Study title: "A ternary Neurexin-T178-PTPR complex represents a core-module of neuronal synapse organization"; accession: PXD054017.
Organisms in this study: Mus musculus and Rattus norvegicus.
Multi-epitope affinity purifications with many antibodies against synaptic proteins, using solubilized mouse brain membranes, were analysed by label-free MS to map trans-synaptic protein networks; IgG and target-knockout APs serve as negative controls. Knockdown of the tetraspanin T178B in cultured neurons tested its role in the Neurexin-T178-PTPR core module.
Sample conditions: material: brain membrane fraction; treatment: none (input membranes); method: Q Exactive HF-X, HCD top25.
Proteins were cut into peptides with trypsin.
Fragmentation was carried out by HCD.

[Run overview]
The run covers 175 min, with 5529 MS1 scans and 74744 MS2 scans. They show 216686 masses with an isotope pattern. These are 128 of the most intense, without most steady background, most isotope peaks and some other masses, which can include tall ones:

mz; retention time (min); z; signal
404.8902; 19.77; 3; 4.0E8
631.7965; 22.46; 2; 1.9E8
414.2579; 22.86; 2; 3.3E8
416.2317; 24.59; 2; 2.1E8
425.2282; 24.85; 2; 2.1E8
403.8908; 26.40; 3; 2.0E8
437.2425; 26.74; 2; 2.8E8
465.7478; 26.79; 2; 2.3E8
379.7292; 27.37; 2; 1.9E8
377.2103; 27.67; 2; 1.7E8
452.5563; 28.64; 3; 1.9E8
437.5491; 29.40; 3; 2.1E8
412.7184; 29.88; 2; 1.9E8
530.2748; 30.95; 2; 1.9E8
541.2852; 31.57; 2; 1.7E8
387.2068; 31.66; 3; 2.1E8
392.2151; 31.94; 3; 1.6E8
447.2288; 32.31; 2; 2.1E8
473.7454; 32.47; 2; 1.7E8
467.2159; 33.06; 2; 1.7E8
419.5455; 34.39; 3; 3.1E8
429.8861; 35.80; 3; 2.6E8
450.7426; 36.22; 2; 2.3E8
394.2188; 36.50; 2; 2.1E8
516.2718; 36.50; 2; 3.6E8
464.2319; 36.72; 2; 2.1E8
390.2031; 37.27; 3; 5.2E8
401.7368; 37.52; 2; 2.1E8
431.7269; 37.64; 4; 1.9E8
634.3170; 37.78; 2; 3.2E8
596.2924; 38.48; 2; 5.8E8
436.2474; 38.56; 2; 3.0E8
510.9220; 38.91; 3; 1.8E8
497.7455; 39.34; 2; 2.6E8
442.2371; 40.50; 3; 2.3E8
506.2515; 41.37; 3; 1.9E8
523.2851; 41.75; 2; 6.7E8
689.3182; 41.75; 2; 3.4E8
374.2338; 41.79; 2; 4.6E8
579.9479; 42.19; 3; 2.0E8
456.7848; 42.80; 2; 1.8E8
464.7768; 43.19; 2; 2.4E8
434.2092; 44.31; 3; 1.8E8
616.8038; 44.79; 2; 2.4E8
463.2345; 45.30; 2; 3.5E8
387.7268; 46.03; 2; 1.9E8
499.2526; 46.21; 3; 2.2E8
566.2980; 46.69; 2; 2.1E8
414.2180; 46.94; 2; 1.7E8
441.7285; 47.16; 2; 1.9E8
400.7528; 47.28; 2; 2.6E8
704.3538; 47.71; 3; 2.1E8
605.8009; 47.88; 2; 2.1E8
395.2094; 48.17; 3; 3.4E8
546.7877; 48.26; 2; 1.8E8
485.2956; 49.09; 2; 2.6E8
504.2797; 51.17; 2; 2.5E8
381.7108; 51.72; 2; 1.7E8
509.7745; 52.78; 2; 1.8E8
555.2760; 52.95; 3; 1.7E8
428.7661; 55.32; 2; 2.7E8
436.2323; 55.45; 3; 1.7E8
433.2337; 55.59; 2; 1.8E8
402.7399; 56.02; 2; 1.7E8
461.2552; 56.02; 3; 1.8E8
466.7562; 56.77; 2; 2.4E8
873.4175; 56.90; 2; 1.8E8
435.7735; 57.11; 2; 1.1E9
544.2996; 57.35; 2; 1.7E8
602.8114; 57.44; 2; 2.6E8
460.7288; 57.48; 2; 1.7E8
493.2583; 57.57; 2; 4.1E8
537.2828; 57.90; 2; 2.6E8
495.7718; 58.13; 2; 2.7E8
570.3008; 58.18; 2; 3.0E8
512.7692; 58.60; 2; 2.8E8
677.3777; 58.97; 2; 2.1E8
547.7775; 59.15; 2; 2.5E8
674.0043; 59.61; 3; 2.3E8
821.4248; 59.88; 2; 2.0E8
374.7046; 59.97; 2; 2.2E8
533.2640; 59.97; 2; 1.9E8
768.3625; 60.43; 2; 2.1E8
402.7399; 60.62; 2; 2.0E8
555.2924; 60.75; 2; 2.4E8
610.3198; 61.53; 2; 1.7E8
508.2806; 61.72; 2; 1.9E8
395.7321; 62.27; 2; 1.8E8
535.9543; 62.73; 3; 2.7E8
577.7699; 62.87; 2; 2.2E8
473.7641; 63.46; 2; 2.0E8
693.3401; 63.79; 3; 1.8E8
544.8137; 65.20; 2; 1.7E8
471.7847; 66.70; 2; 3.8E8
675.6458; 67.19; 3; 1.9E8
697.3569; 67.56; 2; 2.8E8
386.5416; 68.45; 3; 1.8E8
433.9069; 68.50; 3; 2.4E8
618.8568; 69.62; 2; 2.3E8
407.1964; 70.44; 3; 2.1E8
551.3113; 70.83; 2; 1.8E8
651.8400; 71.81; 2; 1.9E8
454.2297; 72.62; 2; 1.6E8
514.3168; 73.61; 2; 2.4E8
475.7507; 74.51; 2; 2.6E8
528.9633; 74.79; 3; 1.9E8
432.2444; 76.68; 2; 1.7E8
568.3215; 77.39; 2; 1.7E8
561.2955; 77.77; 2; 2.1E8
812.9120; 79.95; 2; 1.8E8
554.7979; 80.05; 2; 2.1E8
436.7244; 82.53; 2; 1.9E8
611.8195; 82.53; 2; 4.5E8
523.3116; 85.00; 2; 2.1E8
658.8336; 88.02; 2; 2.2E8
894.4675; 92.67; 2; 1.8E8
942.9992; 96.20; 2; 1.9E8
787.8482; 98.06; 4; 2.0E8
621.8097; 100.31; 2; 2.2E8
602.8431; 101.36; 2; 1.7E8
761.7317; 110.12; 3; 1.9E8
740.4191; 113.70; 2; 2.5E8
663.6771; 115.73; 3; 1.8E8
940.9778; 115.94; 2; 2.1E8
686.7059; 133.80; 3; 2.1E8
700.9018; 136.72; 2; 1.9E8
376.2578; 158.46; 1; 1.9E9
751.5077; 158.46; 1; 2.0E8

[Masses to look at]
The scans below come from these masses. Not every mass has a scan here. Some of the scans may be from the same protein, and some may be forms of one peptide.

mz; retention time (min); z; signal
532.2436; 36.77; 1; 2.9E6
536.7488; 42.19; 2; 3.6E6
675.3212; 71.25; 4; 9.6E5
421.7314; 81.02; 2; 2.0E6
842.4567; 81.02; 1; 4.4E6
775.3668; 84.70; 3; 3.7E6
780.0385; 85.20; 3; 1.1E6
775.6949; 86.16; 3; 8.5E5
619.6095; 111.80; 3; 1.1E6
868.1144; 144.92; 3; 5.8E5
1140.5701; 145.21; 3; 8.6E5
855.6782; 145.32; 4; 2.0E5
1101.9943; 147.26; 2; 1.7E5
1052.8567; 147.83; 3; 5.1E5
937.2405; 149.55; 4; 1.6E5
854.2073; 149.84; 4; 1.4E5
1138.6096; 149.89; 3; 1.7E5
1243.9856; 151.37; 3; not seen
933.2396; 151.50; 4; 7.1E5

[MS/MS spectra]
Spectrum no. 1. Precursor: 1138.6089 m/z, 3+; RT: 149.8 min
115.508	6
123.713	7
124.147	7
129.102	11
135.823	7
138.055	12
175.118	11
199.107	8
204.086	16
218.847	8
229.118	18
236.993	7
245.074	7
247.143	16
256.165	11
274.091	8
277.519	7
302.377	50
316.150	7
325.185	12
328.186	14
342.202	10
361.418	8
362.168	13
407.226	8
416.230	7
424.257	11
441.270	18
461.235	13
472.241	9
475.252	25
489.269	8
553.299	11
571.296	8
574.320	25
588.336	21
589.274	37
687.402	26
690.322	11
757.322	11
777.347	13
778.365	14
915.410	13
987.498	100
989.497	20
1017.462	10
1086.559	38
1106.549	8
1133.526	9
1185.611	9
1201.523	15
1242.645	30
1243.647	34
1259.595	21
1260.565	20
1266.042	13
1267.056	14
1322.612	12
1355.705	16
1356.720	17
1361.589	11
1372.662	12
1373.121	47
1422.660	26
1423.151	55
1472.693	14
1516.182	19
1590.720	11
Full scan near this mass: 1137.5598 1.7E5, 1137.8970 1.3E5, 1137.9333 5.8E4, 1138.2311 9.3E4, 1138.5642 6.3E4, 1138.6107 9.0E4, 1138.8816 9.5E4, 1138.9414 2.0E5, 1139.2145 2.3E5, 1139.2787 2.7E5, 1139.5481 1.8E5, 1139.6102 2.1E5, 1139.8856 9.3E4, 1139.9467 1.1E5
Peak identities: 589.274 y5; 690.322 y6 +T; 777.347 y7 +S; 987.498 y9 +PL; 1086.559 y10 +V; 1185.611 y11 +V; 1242.645 y12 +G; 1355.705 y13 +L; 247.143 b2 +VF; 461.235 b4 +VD; 574.320 b5 +L; 687.402 b6 +L; 129.102 y1-H2O; 256.165 int GVV; 328.186 int VDL; 342.202 int DLL; 362.168 int FVD; 441.270 int VDLL; 475.252 int FVDL; 1243.647 y12 isotope; 1356.720 y13 isotope
ID: VFVDLLPAAQC(cam)TQFINQLLGVVPLSTPTEDK
Certainty: 90%
Could also be: none found

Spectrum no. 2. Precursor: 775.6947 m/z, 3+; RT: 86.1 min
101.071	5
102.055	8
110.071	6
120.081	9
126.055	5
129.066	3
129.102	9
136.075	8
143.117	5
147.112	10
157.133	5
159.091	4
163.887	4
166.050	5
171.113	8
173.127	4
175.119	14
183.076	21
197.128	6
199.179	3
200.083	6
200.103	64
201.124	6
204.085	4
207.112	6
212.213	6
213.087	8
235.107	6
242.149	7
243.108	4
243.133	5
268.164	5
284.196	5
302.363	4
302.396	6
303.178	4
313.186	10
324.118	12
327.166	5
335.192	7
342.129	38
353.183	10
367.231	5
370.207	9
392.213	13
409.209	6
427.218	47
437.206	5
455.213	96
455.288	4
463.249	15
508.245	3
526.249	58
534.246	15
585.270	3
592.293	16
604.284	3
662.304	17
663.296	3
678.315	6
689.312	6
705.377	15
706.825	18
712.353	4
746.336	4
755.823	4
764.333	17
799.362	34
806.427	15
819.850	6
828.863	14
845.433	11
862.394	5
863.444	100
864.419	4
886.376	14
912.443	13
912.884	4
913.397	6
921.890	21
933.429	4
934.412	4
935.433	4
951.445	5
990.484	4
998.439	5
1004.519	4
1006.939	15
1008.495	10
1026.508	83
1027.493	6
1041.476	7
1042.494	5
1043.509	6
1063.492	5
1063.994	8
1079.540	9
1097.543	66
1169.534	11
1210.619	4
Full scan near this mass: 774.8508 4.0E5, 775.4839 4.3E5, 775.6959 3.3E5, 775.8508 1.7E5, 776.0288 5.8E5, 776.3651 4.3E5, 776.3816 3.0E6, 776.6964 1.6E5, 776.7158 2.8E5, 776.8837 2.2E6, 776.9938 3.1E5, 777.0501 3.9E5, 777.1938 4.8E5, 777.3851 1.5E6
Peak identities: 175.119 y1 +R; 303.178 y2 +Q; 534.246 y4 +AC(cam); 662.304 y5 +Q; 799.362 y6 +H; 912.443 y7 +I; 1041.476 y8 +E; 1169.534 y9 +Q; 585.270 y9 2+; 678.315 y10 2+ +W; 706.825 y11 2+ +G; 764.333 y12 2+ +N(deam); 828.863 y13 2+ +E; 886.376 y14 2+ +D; 921.890 y15 2+ +A; 1006.939 y17 2+ +GI; 1063.492 y18 2+ +L; 200.103 b2 +AQ; 313.186 b3 +L; 370.207 b4 +G; 755.823 y12-NH3 2+; 819.850 y13-H2O 2+; 912.884 y15-H2O 2+; 998.439 y17-NH3 2+; 183.076 b2-NH3; 353.183 b4-NH3; 242.149 int GIA; 284.196 int LGI; 508.245 int QEIH; 101.071 Imm-Q; 102.055 Imm-E; 110.071 Imm-H; 159.091 Imm-W; 663.296 y5 isotope; 913.397 y15-H2O 2+ isotope; 1042.494 y8 isotope; 1063.994 y18 2+ isotope
ID: AQLGIADEN(deam)GWQEIHQAC(cam)QR
Certainty: 99%
Could also be: none found

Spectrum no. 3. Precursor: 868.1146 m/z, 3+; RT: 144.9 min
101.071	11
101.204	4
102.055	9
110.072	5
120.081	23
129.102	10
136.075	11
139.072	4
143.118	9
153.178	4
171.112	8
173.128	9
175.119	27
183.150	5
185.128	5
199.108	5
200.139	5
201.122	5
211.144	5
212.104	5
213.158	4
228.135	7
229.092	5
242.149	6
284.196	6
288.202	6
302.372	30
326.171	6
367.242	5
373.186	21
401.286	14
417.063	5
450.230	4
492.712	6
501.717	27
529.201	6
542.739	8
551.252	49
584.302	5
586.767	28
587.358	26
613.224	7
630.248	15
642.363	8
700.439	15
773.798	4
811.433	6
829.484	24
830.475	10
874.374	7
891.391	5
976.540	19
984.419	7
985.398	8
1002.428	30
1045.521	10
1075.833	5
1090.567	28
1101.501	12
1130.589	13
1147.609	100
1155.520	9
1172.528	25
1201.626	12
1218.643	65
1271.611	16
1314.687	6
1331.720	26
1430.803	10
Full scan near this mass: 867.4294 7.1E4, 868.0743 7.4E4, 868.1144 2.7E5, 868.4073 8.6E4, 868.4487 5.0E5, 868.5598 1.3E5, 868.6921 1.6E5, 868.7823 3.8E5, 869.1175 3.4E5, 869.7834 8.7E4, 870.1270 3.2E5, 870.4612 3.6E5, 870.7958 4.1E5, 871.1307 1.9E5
Peak identities: 175.119 y1 +R; 288.202 y2 +I; 401.286 y3 +L; 587.358 y5 +GE; 700.439 y6 +L; 829.484 y7 +E; 976.540 y8 +F; 1090.567 y9 +N; 1147.609 y10 +G; 1218.643 y11 +A; 1331.720 y12 +I; 1430.803 y13 +V; 229.092 b2 +NN; 529.201 b5 +N(deam)GQ; 630.248 b6 +T; 874.374 b8 +PF; 1002.428 b9 +Q; 1101.501 b10 +V; 1172.528 b11 +A; 1271.611 b12 +V; 1130.589 y10-NH3; 1201.626 y11-NH3; 1314.687 y12-NH3; 613.224 b6-NH3; 984.419 b9-H2O; 985.398 b9-NH3; 1155.520 b11-NH3; 143.118 int VA-CO; 171.112 int VA; 185.128 int IA; 199.108 int TP; 200.139 int QV-CO; 213.158 int VI; 228.135 int QV; 242.149 int IAG; 284.196 int AVI; 373.186 int PFQ; 642.363 int PFQVAV; 101.071 Imm-Q; 102.055 Imm-E; 120.081 Imm-F; 830.475 y7 isotope
ID: NNN(deam)GQTPFQVAVIAGNFELGELIR
Certainty: 90%
Could also be: none found

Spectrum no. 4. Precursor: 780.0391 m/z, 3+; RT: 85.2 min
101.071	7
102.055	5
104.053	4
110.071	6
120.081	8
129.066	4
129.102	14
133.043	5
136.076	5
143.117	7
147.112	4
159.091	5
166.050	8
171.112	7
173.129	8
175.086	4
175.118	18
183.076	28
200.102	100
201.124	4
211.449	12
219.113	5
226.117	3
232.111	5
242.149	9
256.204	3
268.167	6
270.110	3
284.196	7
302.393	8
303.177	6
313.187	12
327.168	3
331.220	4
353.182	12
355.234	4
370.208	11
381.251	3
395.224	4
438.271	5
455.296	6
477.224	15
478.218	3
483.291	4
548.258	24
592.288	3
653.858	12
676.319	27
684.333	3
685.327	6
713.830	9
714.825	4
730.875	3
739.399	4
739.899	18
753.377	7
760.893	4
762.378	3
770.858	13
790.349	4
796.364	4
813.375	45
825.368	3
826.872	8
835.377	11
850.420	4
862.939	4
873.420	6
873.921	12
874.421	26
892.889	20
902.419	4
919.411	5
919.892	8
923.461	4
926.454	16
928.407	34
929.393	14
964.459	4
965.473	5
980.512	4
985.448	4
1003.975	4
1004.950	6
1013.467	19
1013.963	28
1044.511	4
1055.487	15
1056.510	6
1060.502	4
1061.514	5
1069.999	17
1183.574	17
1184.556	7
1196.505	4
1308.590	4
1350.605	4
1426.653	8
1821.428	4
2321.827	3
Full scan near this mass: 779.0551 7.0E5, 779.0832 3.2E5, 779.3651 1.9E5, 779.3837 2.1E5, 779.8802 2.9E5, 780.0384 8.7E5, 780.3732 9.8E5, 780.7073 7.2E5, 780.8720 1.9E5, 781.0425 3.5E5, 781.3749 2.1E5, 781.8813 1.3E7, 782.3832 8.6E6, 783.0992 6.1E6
Relative to scan 2, this peptide measures about 13.03 Da heavier. The peaks in common include that scan's b2, b3, b4, y1 and y2. Moved by the same mass, divided by the ion's charge: that scan's y12 2+ to 770.858, y13 2+ to 835.377, y14 2+ to 892.889, y15 2+ to 928.407, y17 2+ to 1013.467.
Peak identities: 175.118 y1 +R; 303.177 y2 +Q; 477.224 y3 +C(pam); 548.258 y4 +A; 676.319 y5 +Q; 813.375 y6 +H; 926.454 y7 +I; 1055.487 y8 +E; 1183.574 y9 +Q; 592.288 y9 2+; 685.327 y10 2+ +W; 1426.653 y11 +G; 713.830 y11 2+; 770.858 y12 2+ +N; 835.377 y13 2+ +E; 892.889 y14 2+ +D; 928.407 y15 2+ +A; 1013.467 y17 2+ +GI; 1069.999 y18 2+ +L; 200.102 b2 +AQ; 313.187 b3 +L; 370.208 b4 +G; 483.291 b5 +I; 796.364 y6-NH3; 826.872 y13-NH3 2+; 919.411 y15-H2O 2+; 919.892 y15-NH3 2+; 1004.950 y17-NH3 2+; 183.076 b2-NH3; 353.182 b4-NH3; 455.296 a5; 143.117 int LG-CO; 171.112 int LG; 242.149 int QL; 284.196 int LGI; 355.234 int LGIA; 101.071 Imm-Q; 102.055 Imm-E; 110.071 Imm-H; 159.091 Imm-W; 1013.963 y17 2+ isotope
ID: AQLGIADENGWQEIHQAC(pam)QR
Certainty: 90%
Could also be: none found

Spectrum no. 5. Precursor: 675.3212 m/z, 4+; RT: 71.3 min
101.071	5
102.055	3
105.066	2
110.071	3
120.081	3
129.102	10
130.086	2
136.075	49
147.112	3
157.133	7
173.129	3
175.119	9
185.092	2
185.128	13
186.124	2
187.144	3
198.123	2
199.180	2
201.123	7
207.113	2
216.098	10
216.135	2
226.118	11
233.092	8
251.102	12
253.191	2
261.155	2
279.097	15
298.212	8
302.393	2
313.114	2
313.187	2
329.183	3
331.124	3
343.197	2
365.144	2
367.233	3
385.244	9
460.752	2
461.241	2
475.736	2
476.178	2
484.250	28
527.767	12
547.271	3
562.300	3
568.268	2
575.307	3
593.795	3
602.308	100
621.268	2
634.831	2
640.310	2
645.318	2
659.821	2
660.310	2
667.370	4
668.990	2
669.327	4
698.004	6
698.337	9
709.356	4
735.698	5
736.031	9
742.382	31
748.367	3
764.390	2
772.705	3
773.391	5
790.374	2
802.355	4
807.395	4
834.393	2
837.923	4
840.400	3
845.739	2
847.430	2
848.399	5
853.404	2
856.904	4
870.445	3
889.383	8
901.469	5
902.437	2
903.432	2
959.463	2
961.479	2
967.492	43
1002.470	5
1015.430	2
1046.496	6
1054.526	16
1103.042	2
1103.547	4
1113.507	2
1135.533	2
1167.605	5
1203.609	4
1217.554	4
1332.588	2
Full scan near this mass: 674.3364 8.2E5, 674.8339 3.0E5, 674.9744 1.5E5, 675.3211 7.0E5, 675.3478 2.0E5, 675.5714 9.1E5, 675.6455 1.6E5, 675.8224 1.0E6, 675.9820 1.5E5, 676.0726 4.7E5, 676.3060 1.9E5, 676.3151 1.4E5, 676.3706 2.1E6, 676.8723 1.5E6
Peak identities: 175.119 y1 +R; 764.390 y6; 460.752 y7 2+ +R; 1203.609 y10 +PGE; 602.308 y10 2+; 659.821 y11 2+ +D; 709.356 y12 2+ +V; 773.391 y13 2+ +K; 837.923 y14 2+ +E; 902.437 y15 2+ +E; 959.463 y16 2+ +N; 668.990 y17 3+ +S; 1046.496 y18 2+ +S; 698.004 y18 3+; 1103.042 y19 2+ +L; 735.698 y19 3+; 807.395 y21 3+ +SQ; 845.739 y22 3+ +D; 279.097 b2 +YD; 593.795 y10-NH3 2+; 476.178 b4-H2O; 251.102 a2; 313.114 int DSQ-H2O; 329.183 int SQL; 331.124 int DSQ; 343.197 int KVD; 101.071 Imm-Q; 102.055 Imm-E; 136.075 Imm-Y; 669.327 y17 3+ isotope; 698.337 y18 3+ isotope; 736.031 y19 3+ isotope; 1103.547 y19 2+ isotope
ID: YDSQLSSNEEKVDPGERPESYLR
Certainty: 99%
Could also be: none found

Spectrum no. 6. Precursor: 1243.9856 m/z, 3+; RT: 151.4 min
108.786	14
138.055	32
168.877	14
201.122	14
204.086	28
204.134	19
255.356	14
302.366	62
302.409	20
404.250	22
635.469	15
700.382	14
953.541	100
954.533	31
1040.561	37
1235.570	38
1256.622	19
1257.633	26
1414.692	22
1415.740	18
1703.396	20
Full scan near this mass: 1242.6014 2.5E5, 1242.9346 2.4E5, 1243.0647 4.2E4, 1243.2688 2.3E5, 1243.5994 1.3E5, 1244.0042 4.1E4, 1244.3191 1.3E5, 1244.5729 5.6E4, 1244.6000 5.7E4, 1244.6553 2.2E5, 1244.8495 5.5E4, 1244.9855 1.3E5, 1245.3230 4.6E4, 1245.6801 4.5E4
Peak identities: 204.134 y2 +GK; 404.250 y4 +SL; 953.541 y11; 1040.561 y12 +S; 1256.622 y14 +SE; 1414.692 y16 +SA; 201.122 b2 +TV; 954.533 y11 isotope; 1257.633 y14 isotope
ID: TVYQMALNKLDEILAAAQQTISASESPGPGGLASLGK
Certainty: 60%
Could also be: none found

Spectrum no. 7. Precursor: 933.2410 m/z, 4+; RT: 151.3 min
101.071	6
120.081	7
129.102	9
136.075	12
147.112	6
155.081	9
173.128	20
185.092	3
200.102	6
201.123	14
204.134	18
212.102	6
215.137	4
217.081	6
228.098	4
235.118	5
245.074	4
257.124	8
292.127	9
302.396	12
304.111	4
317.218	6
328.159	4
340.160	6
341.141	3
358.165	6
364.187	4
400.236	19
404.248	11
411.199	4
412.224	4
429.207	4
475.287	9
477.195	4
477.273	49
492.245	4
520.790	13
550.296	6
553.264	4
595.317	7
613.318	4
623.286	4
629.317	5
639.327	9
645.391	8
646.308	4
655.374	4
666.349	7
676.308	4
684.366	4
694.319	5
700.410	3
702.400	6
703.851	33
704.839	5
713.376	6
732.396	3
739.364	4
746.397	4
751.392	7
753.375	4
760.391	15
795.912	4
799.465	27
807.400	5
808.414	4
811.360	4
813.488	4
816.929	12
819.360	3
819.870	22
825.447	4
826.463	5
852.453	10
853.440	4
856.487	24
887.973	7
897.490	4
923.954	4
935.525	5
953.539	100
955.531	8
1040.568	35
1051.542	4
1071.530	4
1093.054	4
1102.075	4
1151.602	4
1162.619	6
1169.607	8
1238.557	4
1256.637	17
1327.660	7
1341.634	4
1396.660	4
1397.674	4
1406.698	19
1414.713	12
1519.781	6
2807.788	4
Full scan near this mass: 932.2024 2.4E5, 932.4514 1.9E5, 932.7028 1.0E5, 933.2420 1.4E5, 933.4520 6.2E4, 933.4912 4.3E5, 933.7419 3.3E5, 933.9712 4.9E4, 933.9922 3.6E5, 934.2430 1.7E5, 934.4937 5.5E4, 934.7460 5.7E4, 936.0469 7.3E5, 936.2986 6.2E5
Peak identities: 147.112 y1 +K; 204.134 y2 +G; 317.218 y3 +L; 404.248 y4 +S; 475.287 y5 +A; 645.391 y7 +GL; 799.465 y9 +PG; 400.236 y9 2+; 856.487 y10 +G; 953.539 y11 +P; 477.273 y11 2+; 1040.568 y12 +S; 520.790 y12 2+; 1169.607 y13 +E; 1256.637 y14 +S; 1414.713 y16 +SA; 201.123 b2 +TV; 364.187 b3 +Y; 492.245 b4 +Q; 623.286 b5 +M; 694.319 b6 +A; 807.400 b7 +L; 1162.619 b10 +NKL; 639.327 b11 2+ +D; 1406.698 b12 +E; 703.851 b12 2+; 1519.781 b13 +I; 760.391 b13 2+; 816.929 b14 2+ +L; 852.453 b15 2+ +A; 887.973 b16 2+ +A; 1051.542 b19 2+ +AQQ; 1102.075 b20 2+ +T; 129.102 y1-H2O; 935.525 y11-H2O; 1151.602 y13-H2O; 1397.674 y16-NH3; 676.308 b6-H2O; 751.392 b13-H2O 2+; 808.414 b14-NH3 2+; 1093.054 b20-H2O 2+; 173.128 a2; 155.081 int PG; 185.092 int SP; 200.102 int AQ; 212.102 int GPG; 215.137 int TI; 217.081 int SE; 245.074 int DE; 257.124 int QQ; 292.127 int YQ; 304.111 int SES; 328.159 int AQQ; 358.165 int LDE; 429.207 int AQQT; 101.071 Imm-Q; 136.075 Imm-Y
ID: TVYQMALNKLDEILAAAQQTISASESPGPGGLASLGK
Certainty: 99%
Could also be: none found

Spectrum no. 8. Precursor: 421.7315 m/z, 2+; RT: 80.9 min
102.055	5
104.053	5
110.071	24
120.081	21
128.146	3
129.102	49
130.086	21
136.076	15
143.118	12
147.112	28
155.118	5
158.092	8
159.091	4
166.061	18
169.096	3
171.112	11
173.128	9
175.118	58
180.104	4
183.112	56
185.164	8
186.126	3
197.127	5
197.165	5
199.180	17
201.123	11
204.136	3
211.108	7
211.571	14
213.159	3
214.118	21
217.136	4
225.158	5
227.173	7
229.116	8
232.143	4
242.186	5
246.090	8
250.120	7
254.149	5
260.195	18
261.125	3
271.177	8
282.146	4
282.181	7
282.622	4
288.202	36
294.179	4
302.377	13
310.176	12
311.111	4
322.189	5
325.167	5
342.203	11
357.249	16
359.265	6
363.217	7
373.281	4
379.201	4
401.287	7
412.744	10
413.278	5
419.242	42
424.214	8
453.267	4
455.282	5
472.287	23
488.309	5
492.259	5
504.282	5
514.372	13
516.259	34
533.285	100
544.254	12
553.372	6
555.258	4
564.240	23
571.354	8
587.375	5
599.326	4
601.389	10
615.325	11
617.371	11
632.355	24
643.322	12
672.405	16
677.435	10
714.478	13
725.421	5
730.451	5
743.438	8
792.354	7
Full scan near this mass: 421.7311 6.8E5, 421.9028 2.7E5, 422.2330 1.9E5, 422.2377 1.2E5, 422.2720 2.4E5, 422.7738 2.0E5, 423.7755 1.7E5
Peak identities: 175.118 y1 +R; 288.202 y2 +I; 419.242 y3 +M; 533.285 y4 +N; 632.355 y5 +V; 211.108 b2 +(pyro)-QV; 310.176 b3 +V; 424.214 b4 +N; 555.258 b5 +M; 158.092 y1-NH3; 271.177 y2-NH3; 516.259 y4-NH3; 615.325 y5-NH3; 183.112 a2; 282.181 a3; 104.053 Imm-M
ID: (pyro)-QVVNMIR
Certainty: 99%
Could also be: none found

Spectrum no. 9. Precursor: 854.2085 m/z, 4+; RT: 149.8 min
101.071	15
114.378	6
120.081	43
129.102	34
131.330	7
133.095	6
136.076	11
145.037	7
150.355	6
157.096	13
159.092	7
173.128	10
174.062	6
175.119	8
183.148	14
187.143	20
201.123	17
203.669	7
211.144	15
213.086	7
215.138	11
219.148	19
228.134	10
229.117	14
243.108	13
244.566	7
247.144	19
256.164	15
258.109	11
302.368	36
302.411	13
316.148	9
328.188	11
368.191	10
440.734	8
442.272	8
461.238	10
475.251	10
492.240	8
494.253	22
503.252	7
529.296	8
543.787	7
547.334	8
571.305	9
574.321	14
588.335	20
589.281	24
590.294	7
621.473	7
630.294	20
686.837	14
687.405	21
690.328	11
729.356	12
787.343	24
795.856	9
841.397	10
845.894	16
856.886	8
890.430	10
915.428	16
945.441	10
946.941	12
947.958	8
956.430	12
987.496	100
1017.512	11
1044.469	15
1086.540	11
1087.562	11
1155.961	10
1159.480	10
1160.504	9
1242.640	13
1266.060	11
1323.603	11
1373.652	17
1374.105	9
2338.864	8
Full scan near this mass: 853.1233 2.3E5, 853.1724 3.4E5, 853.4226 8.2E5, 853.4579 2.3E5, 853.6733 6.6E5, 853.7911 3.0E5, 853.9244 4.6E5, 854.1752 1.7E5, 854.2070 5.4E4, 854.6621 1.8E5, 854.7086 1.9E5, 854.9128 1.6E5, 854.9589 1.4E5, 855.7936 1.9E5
The same neutral mass as scan 1, at another charge and at about the same time. Recurring here: scan 1's b2, b4, b5, b6, y5, y6, y9 and y12.
Peak identities: 589.281 y5; 690.328 y6 +T; 987.496 y9 +PLS; 494.253 y9 2+; 543.787 y10 2+ +V; 1242.640 y12 +GV; 247.144 b2 +VF; 461.238 b4 +VD; 574.321 b5 +L; 687.405 b6 +L; 129.102 y1-H2O; 219.148 a2; 256.164 int GVV; 328.188 int VDL; 368.191 int PAAQ; 475.251 int FVDL; 503.252 int QFIN; 101.071 Imm-Q; 120.081 Imm-F; 590.294 y5 isotope
ID: VFVDLLPAAQC(cam)TQFINQLLGVVPLSTPTEDK
Certainty: 90%
Could also be: none found

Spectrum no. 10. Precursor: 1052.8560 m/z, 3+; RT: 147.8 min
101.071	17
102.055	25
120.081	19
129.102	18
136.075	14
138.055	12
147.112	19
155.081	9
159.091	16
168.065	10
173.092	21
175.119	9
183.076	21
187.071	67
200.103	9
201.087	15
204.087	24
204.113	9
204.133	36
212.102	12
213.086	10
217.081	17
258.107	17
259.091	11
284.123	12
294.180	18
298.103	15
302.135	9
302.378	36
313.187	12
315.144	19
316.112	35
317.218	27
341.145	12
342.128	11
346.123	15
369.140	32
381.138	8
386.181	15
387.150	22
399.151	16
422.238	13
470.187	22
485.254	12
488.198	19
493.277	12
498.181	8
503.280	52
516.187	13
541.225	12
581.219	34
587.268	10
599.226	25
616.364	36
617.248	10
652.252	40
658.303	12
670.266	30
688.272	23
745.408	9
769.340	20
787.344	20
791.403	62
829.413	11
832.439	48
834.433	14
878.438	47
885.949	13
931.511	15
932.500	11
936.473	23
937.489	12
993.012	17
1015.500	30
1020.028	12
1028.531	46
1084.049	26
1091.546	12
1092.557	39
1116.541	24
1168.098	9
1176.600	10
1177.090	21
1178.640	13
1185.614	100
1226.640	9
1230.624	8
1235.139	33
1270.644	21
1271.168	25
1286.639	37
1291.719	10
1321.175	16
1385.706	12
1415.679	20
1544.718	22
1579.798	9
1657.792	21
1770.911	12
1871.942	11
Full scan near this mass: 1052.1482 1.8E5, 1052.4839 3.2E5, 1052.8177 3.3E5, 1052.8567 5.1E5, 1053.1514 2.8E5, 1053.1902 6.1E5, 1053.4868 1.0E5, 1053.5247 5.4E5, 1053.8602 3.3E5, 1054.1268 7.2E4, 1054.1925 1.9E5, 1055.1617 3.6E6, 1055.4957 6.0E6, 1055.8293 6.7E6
Peak identities: 147.112 y1 +K; 294.180 y2 +F; 422.238 y3 +Q; 493.277 y4 +A; 791.403 y7 +PSN; 878.438 y8 +S; 1015.500 y9 +H; 1116.541 y10 +T; 1286.639 y12 +GL; 1415.679 y13 +E; 1544.718 y14 +E; 1657.792 y15 +L; 829.413 y15 2+; 1770.911 y16 +L; 885.949 y16 2+; 1871.942 y17 +T; 936.473 y17 2+; 993.012 y18 2+ +L; 1028.531 y19 2+ +A; 1092.557 y20 2+ +Q; 1185.614 y21 2+ +W; 1235.139 y22 2+ +V; 1270.644 y23 2+ +A; 1321.175 y24 2+ +T; 1385.706 y25 2+ +E; 201.087 b2 +EA; 258.107 b3 +G; 387.150 b4 +E; 516.187 b5 +E; 617.248 b6 +T; 688.272 b7 +A; 787.344 b8 +V; 129.102 y1-H2O; 1020.028 y19-NH3 2+; 1084.049 y20-NH3 2+; 1176.600 y21-H2O 2+; 1177.090 y21-NH3 2+; 1226.640 y22-NH3 2+; 183.076 b2-H2O; 369.140 b4-H2O; 498.181 b5-H2O; 599.226 b6-H2O; 670.266 b7-H2O; 769.340 b8-H2O; 102.055 a1; 173.092 a2; 488.198 a5; 187.071 int GE; 200.103 int QA; 259.091 int EE; 284.123 int ETA-H2O; 298.103 int GEE-H2O; 302.135 int ETA; 313.187 int QAL; 315.144 int WQ; 316.112 int GEE; 386.181 int WQA; 485.254 int AVWQ; 101.071 Imm-Q; 120.081 Imm-F; 159.091 Imm-W
ID: EAGEETAVWQALTLLEEGLTHSPSNAQFK
Certainty: 99%
Could also be: none found

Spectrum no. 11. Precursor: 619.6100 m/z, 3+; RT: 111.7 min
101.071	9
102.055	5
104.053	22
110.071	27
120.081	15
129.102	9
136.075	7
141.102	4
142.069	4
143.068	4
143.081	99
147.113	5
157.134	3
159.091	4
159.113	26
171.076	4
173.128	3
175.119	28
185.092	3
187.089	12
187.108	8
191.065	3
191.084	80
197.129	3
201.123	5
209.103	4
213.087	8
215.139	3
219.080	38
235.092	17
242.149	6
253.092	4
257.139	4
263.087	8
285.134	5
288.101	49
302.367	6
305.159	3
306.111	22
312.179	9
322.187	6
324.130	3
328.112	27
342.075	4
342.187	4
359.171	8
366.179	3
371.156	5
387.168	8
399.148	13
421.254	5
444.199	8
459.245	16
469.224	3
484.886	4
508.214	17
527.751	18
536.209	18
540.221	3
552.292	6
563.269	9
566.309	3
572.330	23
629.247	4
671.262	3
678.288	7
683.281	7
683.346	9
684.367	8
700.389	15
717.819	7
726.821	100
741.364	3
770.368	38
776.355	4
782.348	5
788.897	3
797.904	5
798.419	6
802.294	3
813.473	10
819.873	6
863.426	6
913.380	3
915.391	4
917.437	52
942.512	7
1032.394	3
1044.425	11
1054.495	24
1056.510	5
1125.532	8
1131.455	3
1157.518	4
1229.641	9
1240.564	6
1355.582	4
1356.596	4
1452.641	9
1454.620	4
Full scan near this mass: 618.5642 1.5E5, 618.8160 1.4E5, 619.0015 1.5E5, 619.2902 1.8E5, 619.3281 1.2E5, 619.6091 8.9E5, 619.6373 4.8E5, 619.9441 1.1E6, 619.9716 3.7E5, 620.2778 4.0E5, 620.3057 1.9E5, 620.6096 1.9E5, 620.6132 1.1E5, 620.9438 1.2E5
Peak identities: 175.119 y1 +R; 322.187 y2 +F; 421.254 y3 +V; 552.292 y4 +M; 770.368 y6 +SM; 917.437 y7 +F; 1054.495 y8 +H; 527.751 y8 2+; 1125.532 y9 +A; 563.269 y9 2+; 1240.564 y10 +D; 1355.582 y11 +D; 1452.641 y12 +P; 726.821 y12 2+; 776.355 y13 2+ +V; 819.873 y14 2+ +S; 219.080 b2 +SM; 306.111 b3 +S; 305.159 y2-NH3; 717.819 y12-H2O 2+; 288.101 b3-H2O; 387.168 b4-H2O; 191.084 a2; 159.113 int SV-CO; 185.092 int PD-CO; 187.108 int SV; 197.129 int VP; 209.103 int AH; 213.087 int PD; 235.092 int MM-CO; 257.139 int HF-CO; 263.087 int MM; 285.134 int HF; 324.130 int DAH; 328.112 int PDD; 399.148 int PDDA; 536.209 int PDDAH; 683.281 int PDDAHF; 104.053 Imm-M; 110.071 Imm-H; 120.081 Imm-F; 1356.596 y11 isotope
ID: SMSVPDDAHFSMMVFR
Certainty: 99%
Could also be: none found

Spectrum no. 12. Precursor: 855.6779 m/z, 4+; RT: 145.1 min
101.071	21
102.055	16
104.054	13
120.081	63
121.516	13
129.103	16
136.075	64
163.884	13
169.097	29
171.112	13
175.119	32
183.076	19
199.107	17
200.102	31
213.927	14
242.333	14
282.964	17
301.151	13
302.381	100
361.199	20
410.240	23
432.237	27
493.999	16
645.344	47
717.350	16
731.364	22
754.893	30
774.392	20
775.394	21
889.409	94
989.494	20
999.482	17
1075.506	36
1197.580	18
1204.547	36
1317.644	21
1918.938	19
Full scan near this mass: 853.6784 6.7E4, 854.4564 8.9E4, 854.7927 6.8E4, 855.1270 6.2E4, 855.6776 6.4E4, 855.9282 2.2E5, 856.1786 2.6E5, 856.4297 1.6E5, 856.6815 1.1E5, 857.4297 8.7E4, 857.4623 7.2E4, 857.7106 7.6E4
Peak identities: 175.119 y1 +R; 361.199 y2 +W; 432.237 y3 +A; 645.344 y6 +GGV; 774.392 y7 +E; 889.409 y8 +D; 1075.506 y10 +SV; 1204.547 y11 +E; 1317.644 y12 +L; 200.102 b2 +AQ; 301.151 b3 +T; 183.076 b2-NH3; 999.482 b9-H2O; 1197.580 b11-H2O; 169.097 int PA; 171.112 int VA; 199.107 int TP; 410.240 int PALQ; 717.350 int PIEEFT; 101.071 Imm-Q; 102.055 Imm-E; 120.081 Imm-F; 136.075 Imm-Y
ID: AQTPIEEFTPTPAFPALQYLESVDEGGVAWR
Certainty: 90%
Could also be: none found

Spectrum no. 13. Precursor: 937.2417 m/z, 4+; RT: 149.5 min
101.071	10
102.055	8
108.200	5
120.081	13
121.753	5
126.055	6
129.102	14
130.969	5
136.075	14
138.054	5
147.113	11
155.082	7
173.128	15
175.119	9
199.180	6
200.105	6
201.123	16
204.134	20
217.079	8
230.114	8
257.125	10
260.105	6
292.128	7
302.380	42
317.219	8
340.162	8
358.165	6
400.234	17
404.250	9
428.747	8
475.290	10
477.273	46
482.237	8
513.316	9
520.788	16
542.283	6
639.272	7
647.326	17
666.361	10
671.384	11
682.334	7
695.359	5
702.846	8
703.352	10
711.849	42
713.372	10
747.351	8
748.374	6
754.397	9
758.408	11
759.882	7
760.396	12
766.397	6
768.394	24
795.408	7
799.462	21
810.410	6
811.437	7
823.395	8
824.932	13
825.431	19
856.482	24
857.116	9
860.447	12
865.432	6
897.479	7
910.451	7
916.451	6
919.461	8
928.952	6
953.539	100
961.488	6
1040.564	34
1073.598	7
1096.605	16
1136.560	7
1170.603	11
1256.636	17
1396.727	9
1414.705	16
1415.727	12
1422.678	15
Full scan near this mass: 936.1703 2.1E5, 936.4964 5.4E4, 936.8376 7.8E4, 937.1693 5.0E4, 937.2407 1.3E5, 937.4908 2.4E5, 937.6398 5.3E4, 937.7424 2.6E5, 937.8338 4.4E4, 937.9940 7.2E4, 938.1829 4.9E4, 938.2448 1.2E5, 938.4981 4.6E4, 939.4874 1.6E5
Compared with scan 7, this peptide measures about 16.00 Da heavier. Shared peaks include that scan's y9 2+, y10, y11, y11 2+, y12, y12 2+, y14 and y16. Moved by the same mass, divided by the ion's charge: scan 7's b7 to 823.395, b11 2+ to 647.326, b12 to 1422.678, b12 2+ to 711.849, b13 2+ to 768.394.
Peak identities: 147.113 y1 +K; 204.134 y2 +G; 317.219 y3 +L; 404.250 y4 +S; 475.290 y5 +A; 799.462 y9; 400.234 y9 2+; 856.482 y10 +G; 428.747 y10 2+; 953.539 y11 +P; 477.273 y11 2+; 1040.564 y12 +S; 520.788 y12 2+; 1256.636 y14 +SE; 1414.705 y16 +SA; 201.123 b2 +TV; 639.272 b5 +YQM(ox); 823.395 b7 +AL; 647.326 b11 2+; 1422.678 b12 +E; 711.849 b12 2+; 768.394 b13 2+ +I; 824.932 b14 2+ +L; 860.447 b15 2+ +A; 129.102 y1-H2O; 1396.727 y16-H2O; 702.846 b12-H2O 2+; 703.352 b12-NH3 2+; 759.882 b13-NH3 2+; 173.128 a2; 795.408 a7; 155.082 int PG; 200.105 int AQ; 217.079 int SE; 230.114 int QT; 257.125 int QQ; 292.128 int YQ; 358.165 int LDE; 101.071 Imm-Q; 102.055 Imm-E; 136.075 Imm-Y; 760.396 b13-NH3 2+ isotope; 825.431 b14 2+ isotope; 1415.727 y16 isotope
ID: TVYQM(ox)ALNKLDEILAAAQQTISASESPGPGGLASLGK
Certainty: 99%
Could also be: none found

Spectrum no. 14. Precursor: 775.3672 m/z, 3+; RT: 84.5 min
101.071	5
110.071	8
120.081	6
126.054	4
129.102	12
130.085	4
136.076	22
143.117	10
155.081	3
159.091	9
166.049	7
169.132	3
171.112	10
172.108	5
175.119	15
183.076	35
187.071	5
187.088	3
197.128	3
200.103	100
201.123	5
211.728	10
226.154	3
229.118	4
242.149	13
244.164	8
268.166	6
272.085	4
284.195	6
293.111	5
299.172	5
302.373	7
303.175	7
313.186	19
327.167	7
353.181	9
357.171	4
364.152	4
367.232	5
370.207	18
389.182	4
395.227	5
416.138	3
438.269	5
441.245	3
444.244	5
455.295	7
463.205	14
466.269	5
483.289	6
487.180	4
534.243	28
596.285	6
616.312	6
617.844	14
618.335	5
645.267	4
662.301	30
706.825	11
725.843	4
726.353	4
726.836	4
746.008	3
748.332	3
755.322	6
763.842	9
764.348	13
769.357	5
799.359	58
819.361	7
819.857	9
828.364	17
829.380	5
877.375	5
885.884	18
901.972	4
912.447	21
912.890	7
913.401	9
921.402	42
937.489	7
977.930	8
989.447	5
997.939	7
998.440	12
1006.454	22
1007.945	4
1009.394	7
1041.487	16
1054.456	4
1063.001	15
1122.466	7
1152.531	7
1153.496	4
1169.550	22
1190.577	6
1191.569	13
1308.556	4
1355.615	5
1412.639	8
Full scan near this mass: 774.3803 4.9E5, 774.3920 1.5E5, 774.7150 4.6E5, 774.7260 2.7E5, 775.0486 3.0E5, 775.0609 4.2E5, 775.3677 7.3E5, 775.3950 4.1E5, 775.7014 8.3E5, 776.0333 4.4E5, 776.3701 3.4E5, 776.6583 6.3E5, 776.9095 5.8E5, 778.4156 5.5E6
Against scan 2, the neutral mass is about 0.98 Da lighter. The peaks in common include that scan's y1, y2, y4, y5, y6, y8, y9 and y11 2+. Shifted by that mass, divided by the ion's charge: that scan's y12 2+ to 763.842, y13 2+ to 828.364, y14 2+ to 885.884, y15 2+ to 921.402, y17 2+ to 1006.454.
Peak identities: 175.119 y1 +R; 303.175 y2 +Q; 463.205 y3 +C(cam); 534.243 y4 +A; 662.301 y5 +Q; 799.359 y6 +H; 1041.487 y8 +EI; 1169.550 y9 +Q; 1355.615 y10 +W; 706.825 y11 2+ +G; 763.842 y12 2+ +N; 828.364 y13 2+ +E; 885.884 y14 2+ +D; 921.402 y15 2+ +A; 977.930 y16 2+ +I; 1006.454 y17 2+ +G; 1063.001 y18 2+ +L; 200.103 b2 +AQ; 313.186 b3 +L; 370.207 b4 +G; 483.289 b5 +I; 912.447 b9; 1412.639 b13; 645.267 y5-NH3; 1152.531 y9-NH3; 755.322 y12-NH3 2+; 819.361 y13-H2O 2+; 819.857 y13-NH3 2+; 877.375 y14-NH3 2+; 912.890 y15-NH3 2+; 997.939 y17-NH3 2+; 183.076 b2-NH3; 353.181 b4-NH3; 466.269 b5-NH3; 172.108 a2; 455.295 a5; 769.357 prec-H2O 3+; 143.117 int LG-CO; 171.112 int LG; 187.071 int AD; 242.149 int QL; 284.195 int LGI; 299.172 int QLG; 357.171 int GIAD; 416.138 int DENG; 101.071 Imm-Q; 110.071 Imm-H; 159.091 Imm-W; 764.348 y12 2+ isotope; 913.401 y15-NH3 2+ isotope; 998.440 y17-NH3 2+ isotope
ID: AQLGIADENGWQEIHQAC(cam)QR
Certainty: 99%
Could also be: none found

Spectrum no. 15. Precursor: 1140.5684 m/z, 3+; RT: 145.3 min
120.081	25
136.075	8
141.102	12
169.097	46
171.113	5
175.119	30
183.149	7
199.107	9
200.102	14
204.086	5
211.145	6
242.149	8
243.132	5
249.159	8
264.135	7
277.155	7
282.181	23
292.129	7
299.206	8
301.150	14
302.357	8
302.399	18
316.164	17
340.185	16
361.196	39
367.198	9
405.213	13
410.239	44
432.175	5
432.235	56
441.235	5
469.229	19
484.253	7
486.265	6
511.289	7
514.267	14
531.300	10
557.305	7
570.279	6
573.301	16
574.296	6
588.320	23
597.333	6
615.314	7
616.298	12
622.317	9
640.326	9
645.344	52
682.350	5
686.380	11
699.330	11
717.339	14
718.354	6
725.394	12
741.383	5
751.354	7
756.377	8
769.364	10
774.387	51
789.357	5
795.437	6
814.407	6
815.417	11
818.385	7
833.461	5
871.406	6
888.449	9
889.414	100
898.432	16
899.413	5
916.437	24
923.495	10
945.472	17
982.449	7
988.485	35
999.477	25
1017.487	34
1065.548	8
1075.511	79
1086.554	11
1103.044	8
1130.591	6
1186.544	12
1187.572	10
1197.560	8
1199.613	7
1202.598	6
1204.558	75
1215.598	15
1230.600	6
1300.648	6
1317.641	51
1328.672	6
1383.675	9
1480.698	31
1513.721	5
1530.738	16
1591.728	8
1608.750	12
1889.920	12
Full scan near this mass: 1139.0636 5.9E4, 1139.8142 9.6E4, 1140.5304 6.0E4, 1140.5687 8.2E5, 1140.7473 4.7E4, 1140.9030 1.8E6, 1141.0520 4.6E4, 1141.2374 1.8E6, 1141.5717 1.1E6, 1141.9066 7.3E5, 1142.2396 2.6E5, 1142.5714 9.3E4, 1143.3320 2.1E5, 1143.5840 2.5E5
Same neutral mass as scan 12, in a different charge state and at about the same time. Shared peaks include that scan's y2, y3, y6, y7, y8, y10, y11 and y12.
Peak identities: 175.119 y1 +R; 361.196 y2 +W; 432.235 y3 +A; 531.300 y4 +V; 588.320 y5 +G; 645.344 y6 +G; 774.387 y7 +E; 889.414 y8 +D; 988.485 y9 +V; 1075.511 y10 +S; 1204.558 y11 +E; 1317.641 y12 +L; 1480.698 y13 +Y; 1608.750 y14 +Q; 1889.920 y17 +PAL; 945.472 y17 2+; 1103.044 y20 2+ +PAF; 200.102 b2 +AQ; 301.150 b3 +T; 511.289 b5 +PI; 640.326 b6 +E; 769.364 b7 +E; 916.437 b8 +F; 1017.487 b9 +T; 1215.598 b11 +PT; 1383.675 b13 +PA; 1530.738 b14 +F; 514.267 y4-NH3; 756.377 y7-H2O; 871.406 y8-H2O; 1186.544 y11-H2O; 1591.728 y14-NH3; 622.317 b6-H2O; 751.354 b7-H2O; 898.432 b8-H2O; 899.413 b8-NH3; 999.477 b9-H2O; 1197.560 b11-H2O; 1513.721 b14-NH3; 741.383 a7; 888.449 a8; 141.102 int PA-CO; 169.097 int PA; 171.113 int VA; 183.149 int PI-CO; 199.107 int TP; 211.145 int PI; 242.149 int LQ; 243.132 int IE; 249.159 int YL-CO; 264.135 int QY-CO; 277.155 int YL; 282.181 int PAL; 292.129 int QY; 316.164 int PAF; 340.185 int PIE; 367.198 int PTPA; 405.213 int LQY; 410.239 int PALQ; 441.235 int TPIE; 469.229 int PIEE; 484.253 int PAFPA; 573.301 int PALQY; 597.333 int PAFPAL; 616.298 int PIEEF; 686.380 int PALQYL; 717.339 int PIEEFT; 120.081 Imm-F; 136.075 Imm-Y; 574.296 int PALQY isotope; 718.354 int PIEEFT isotope
ID: AQTPIEEFTPTPAFPALQYLESVDEGGVAWR
Certainty: 99%
Could also be: none found

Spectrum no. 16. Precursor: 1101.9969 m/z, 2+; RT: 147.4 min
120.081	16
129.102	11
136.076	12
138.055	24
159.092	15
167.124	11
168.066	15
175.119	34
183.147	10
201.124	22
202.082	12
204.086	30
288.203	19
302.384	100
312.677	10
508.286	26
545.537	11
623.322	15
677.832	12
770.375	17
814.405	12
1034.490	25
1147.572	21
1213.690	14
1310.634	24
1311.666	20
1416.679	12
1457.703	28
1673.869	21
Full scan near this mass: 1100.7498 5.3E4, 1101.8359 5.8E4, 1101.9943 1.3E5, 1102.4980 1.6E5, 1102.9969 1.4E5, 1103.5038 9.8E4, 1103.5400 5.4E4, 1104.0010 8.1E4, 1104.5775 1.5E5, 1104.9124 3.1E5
Peak identities: 175.119 y1 +R; 508.286 y4 +SVF; 770.375 y6 +FD; 1034.490 y8 +TY; 1147.572 y9 +L; 1310.634 y10 +Y; 1457.703 y11 +F; 202.082 b2 +NS; 120.081 Imm-F; 136.076 Imm-Y; 159.092 Imm-W
ID: NSDDWQFYLTYFDSVFR
Certainty: 99%
Could also be: none found

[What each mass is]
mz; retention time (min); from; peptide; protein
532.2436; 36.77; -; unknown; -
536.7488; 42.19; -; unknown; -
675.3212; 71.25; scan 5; YDSQLSSNEEKVDPGERPESYLR; Slc39a6
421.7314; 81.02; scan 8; (pyro)-QVVNMIR; Shank1 (or a close relative)
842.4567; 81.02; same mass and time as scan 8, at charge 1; (pyro)-QVVNMIR; Shank1 (or a close relative)
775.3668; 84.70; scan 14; AQLGIADENGWQEIHQAC(cam)QR; Shank1
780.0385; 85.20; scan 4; AQLGIADENGWQEIHQAC(pam)QR; Shank1
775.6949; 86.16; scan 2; AQLGIADEN(deam)GWQEIHQAC(cam)QR; Shank1
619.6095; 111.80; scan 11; SMSVPDDAHFSMMVFR; Shank1
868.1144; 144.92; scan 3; NNN(deam)GQTPFQVAVIAGNFELGELIR; Shank1
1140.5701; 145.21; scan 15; AQTPIEEFTPTPAFPALQYLESVDEGGVAWR; Shank1
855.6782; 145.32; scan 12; AQTPIEEFTPTPAFPALQYLESVDEGGVAWR; Shank1
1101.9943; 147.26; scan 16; NSDDWQFYLTYFDSVFR; Naa25
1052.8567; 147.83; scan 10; EAGEETAVWQALTLLEEGLTHSPSNAQFK; Naa25
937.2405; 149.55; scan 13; TVYQM(ox)ALNKLDEILAAAQQTISASESPGPGGLASLGK; Shank1
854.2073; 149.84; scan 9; VFVDLLPAAQC(cam)TQFINQLLGVVPLSTPTEDK; Naa25
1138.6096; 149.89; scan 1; VFVDLLPAAQC(cam)TQFINQLLGVVPLSTPTEDK; Naa25
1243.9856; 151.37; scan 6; TVYQMALNKLDEILAAAQQTISASESPGPGGLASLGK (uncertain); Shank1, if the peptide is right
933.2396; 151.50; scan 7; TVYQMALNKLDEILAAAQQTISASESPGPGGLASLGK; Shank1

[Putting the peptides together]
- Scans 1, 9, 10 and 16: 3 peptides of N-alpha-acetyltransferase 25, NatB auxiliary subunit (Naa25, Q8BWZ3). These scans cover residues 259-275, 371-401 and 481-509 of its 972 residues.
- Scans 2, 3, 4, 7, 8, 11, 12, 13, 14 and 15: 6 peptides of SH3 and multiple ankyrin repeat domains protein 1 (Shank1, D3YZU1). These scans cover residues 61-76, 305-324, 377-400, 683-713, 737-743 and 821-857 of its 2167 residues. 1 of the peptides could also come from a close relative. Scan 6 may belong here too.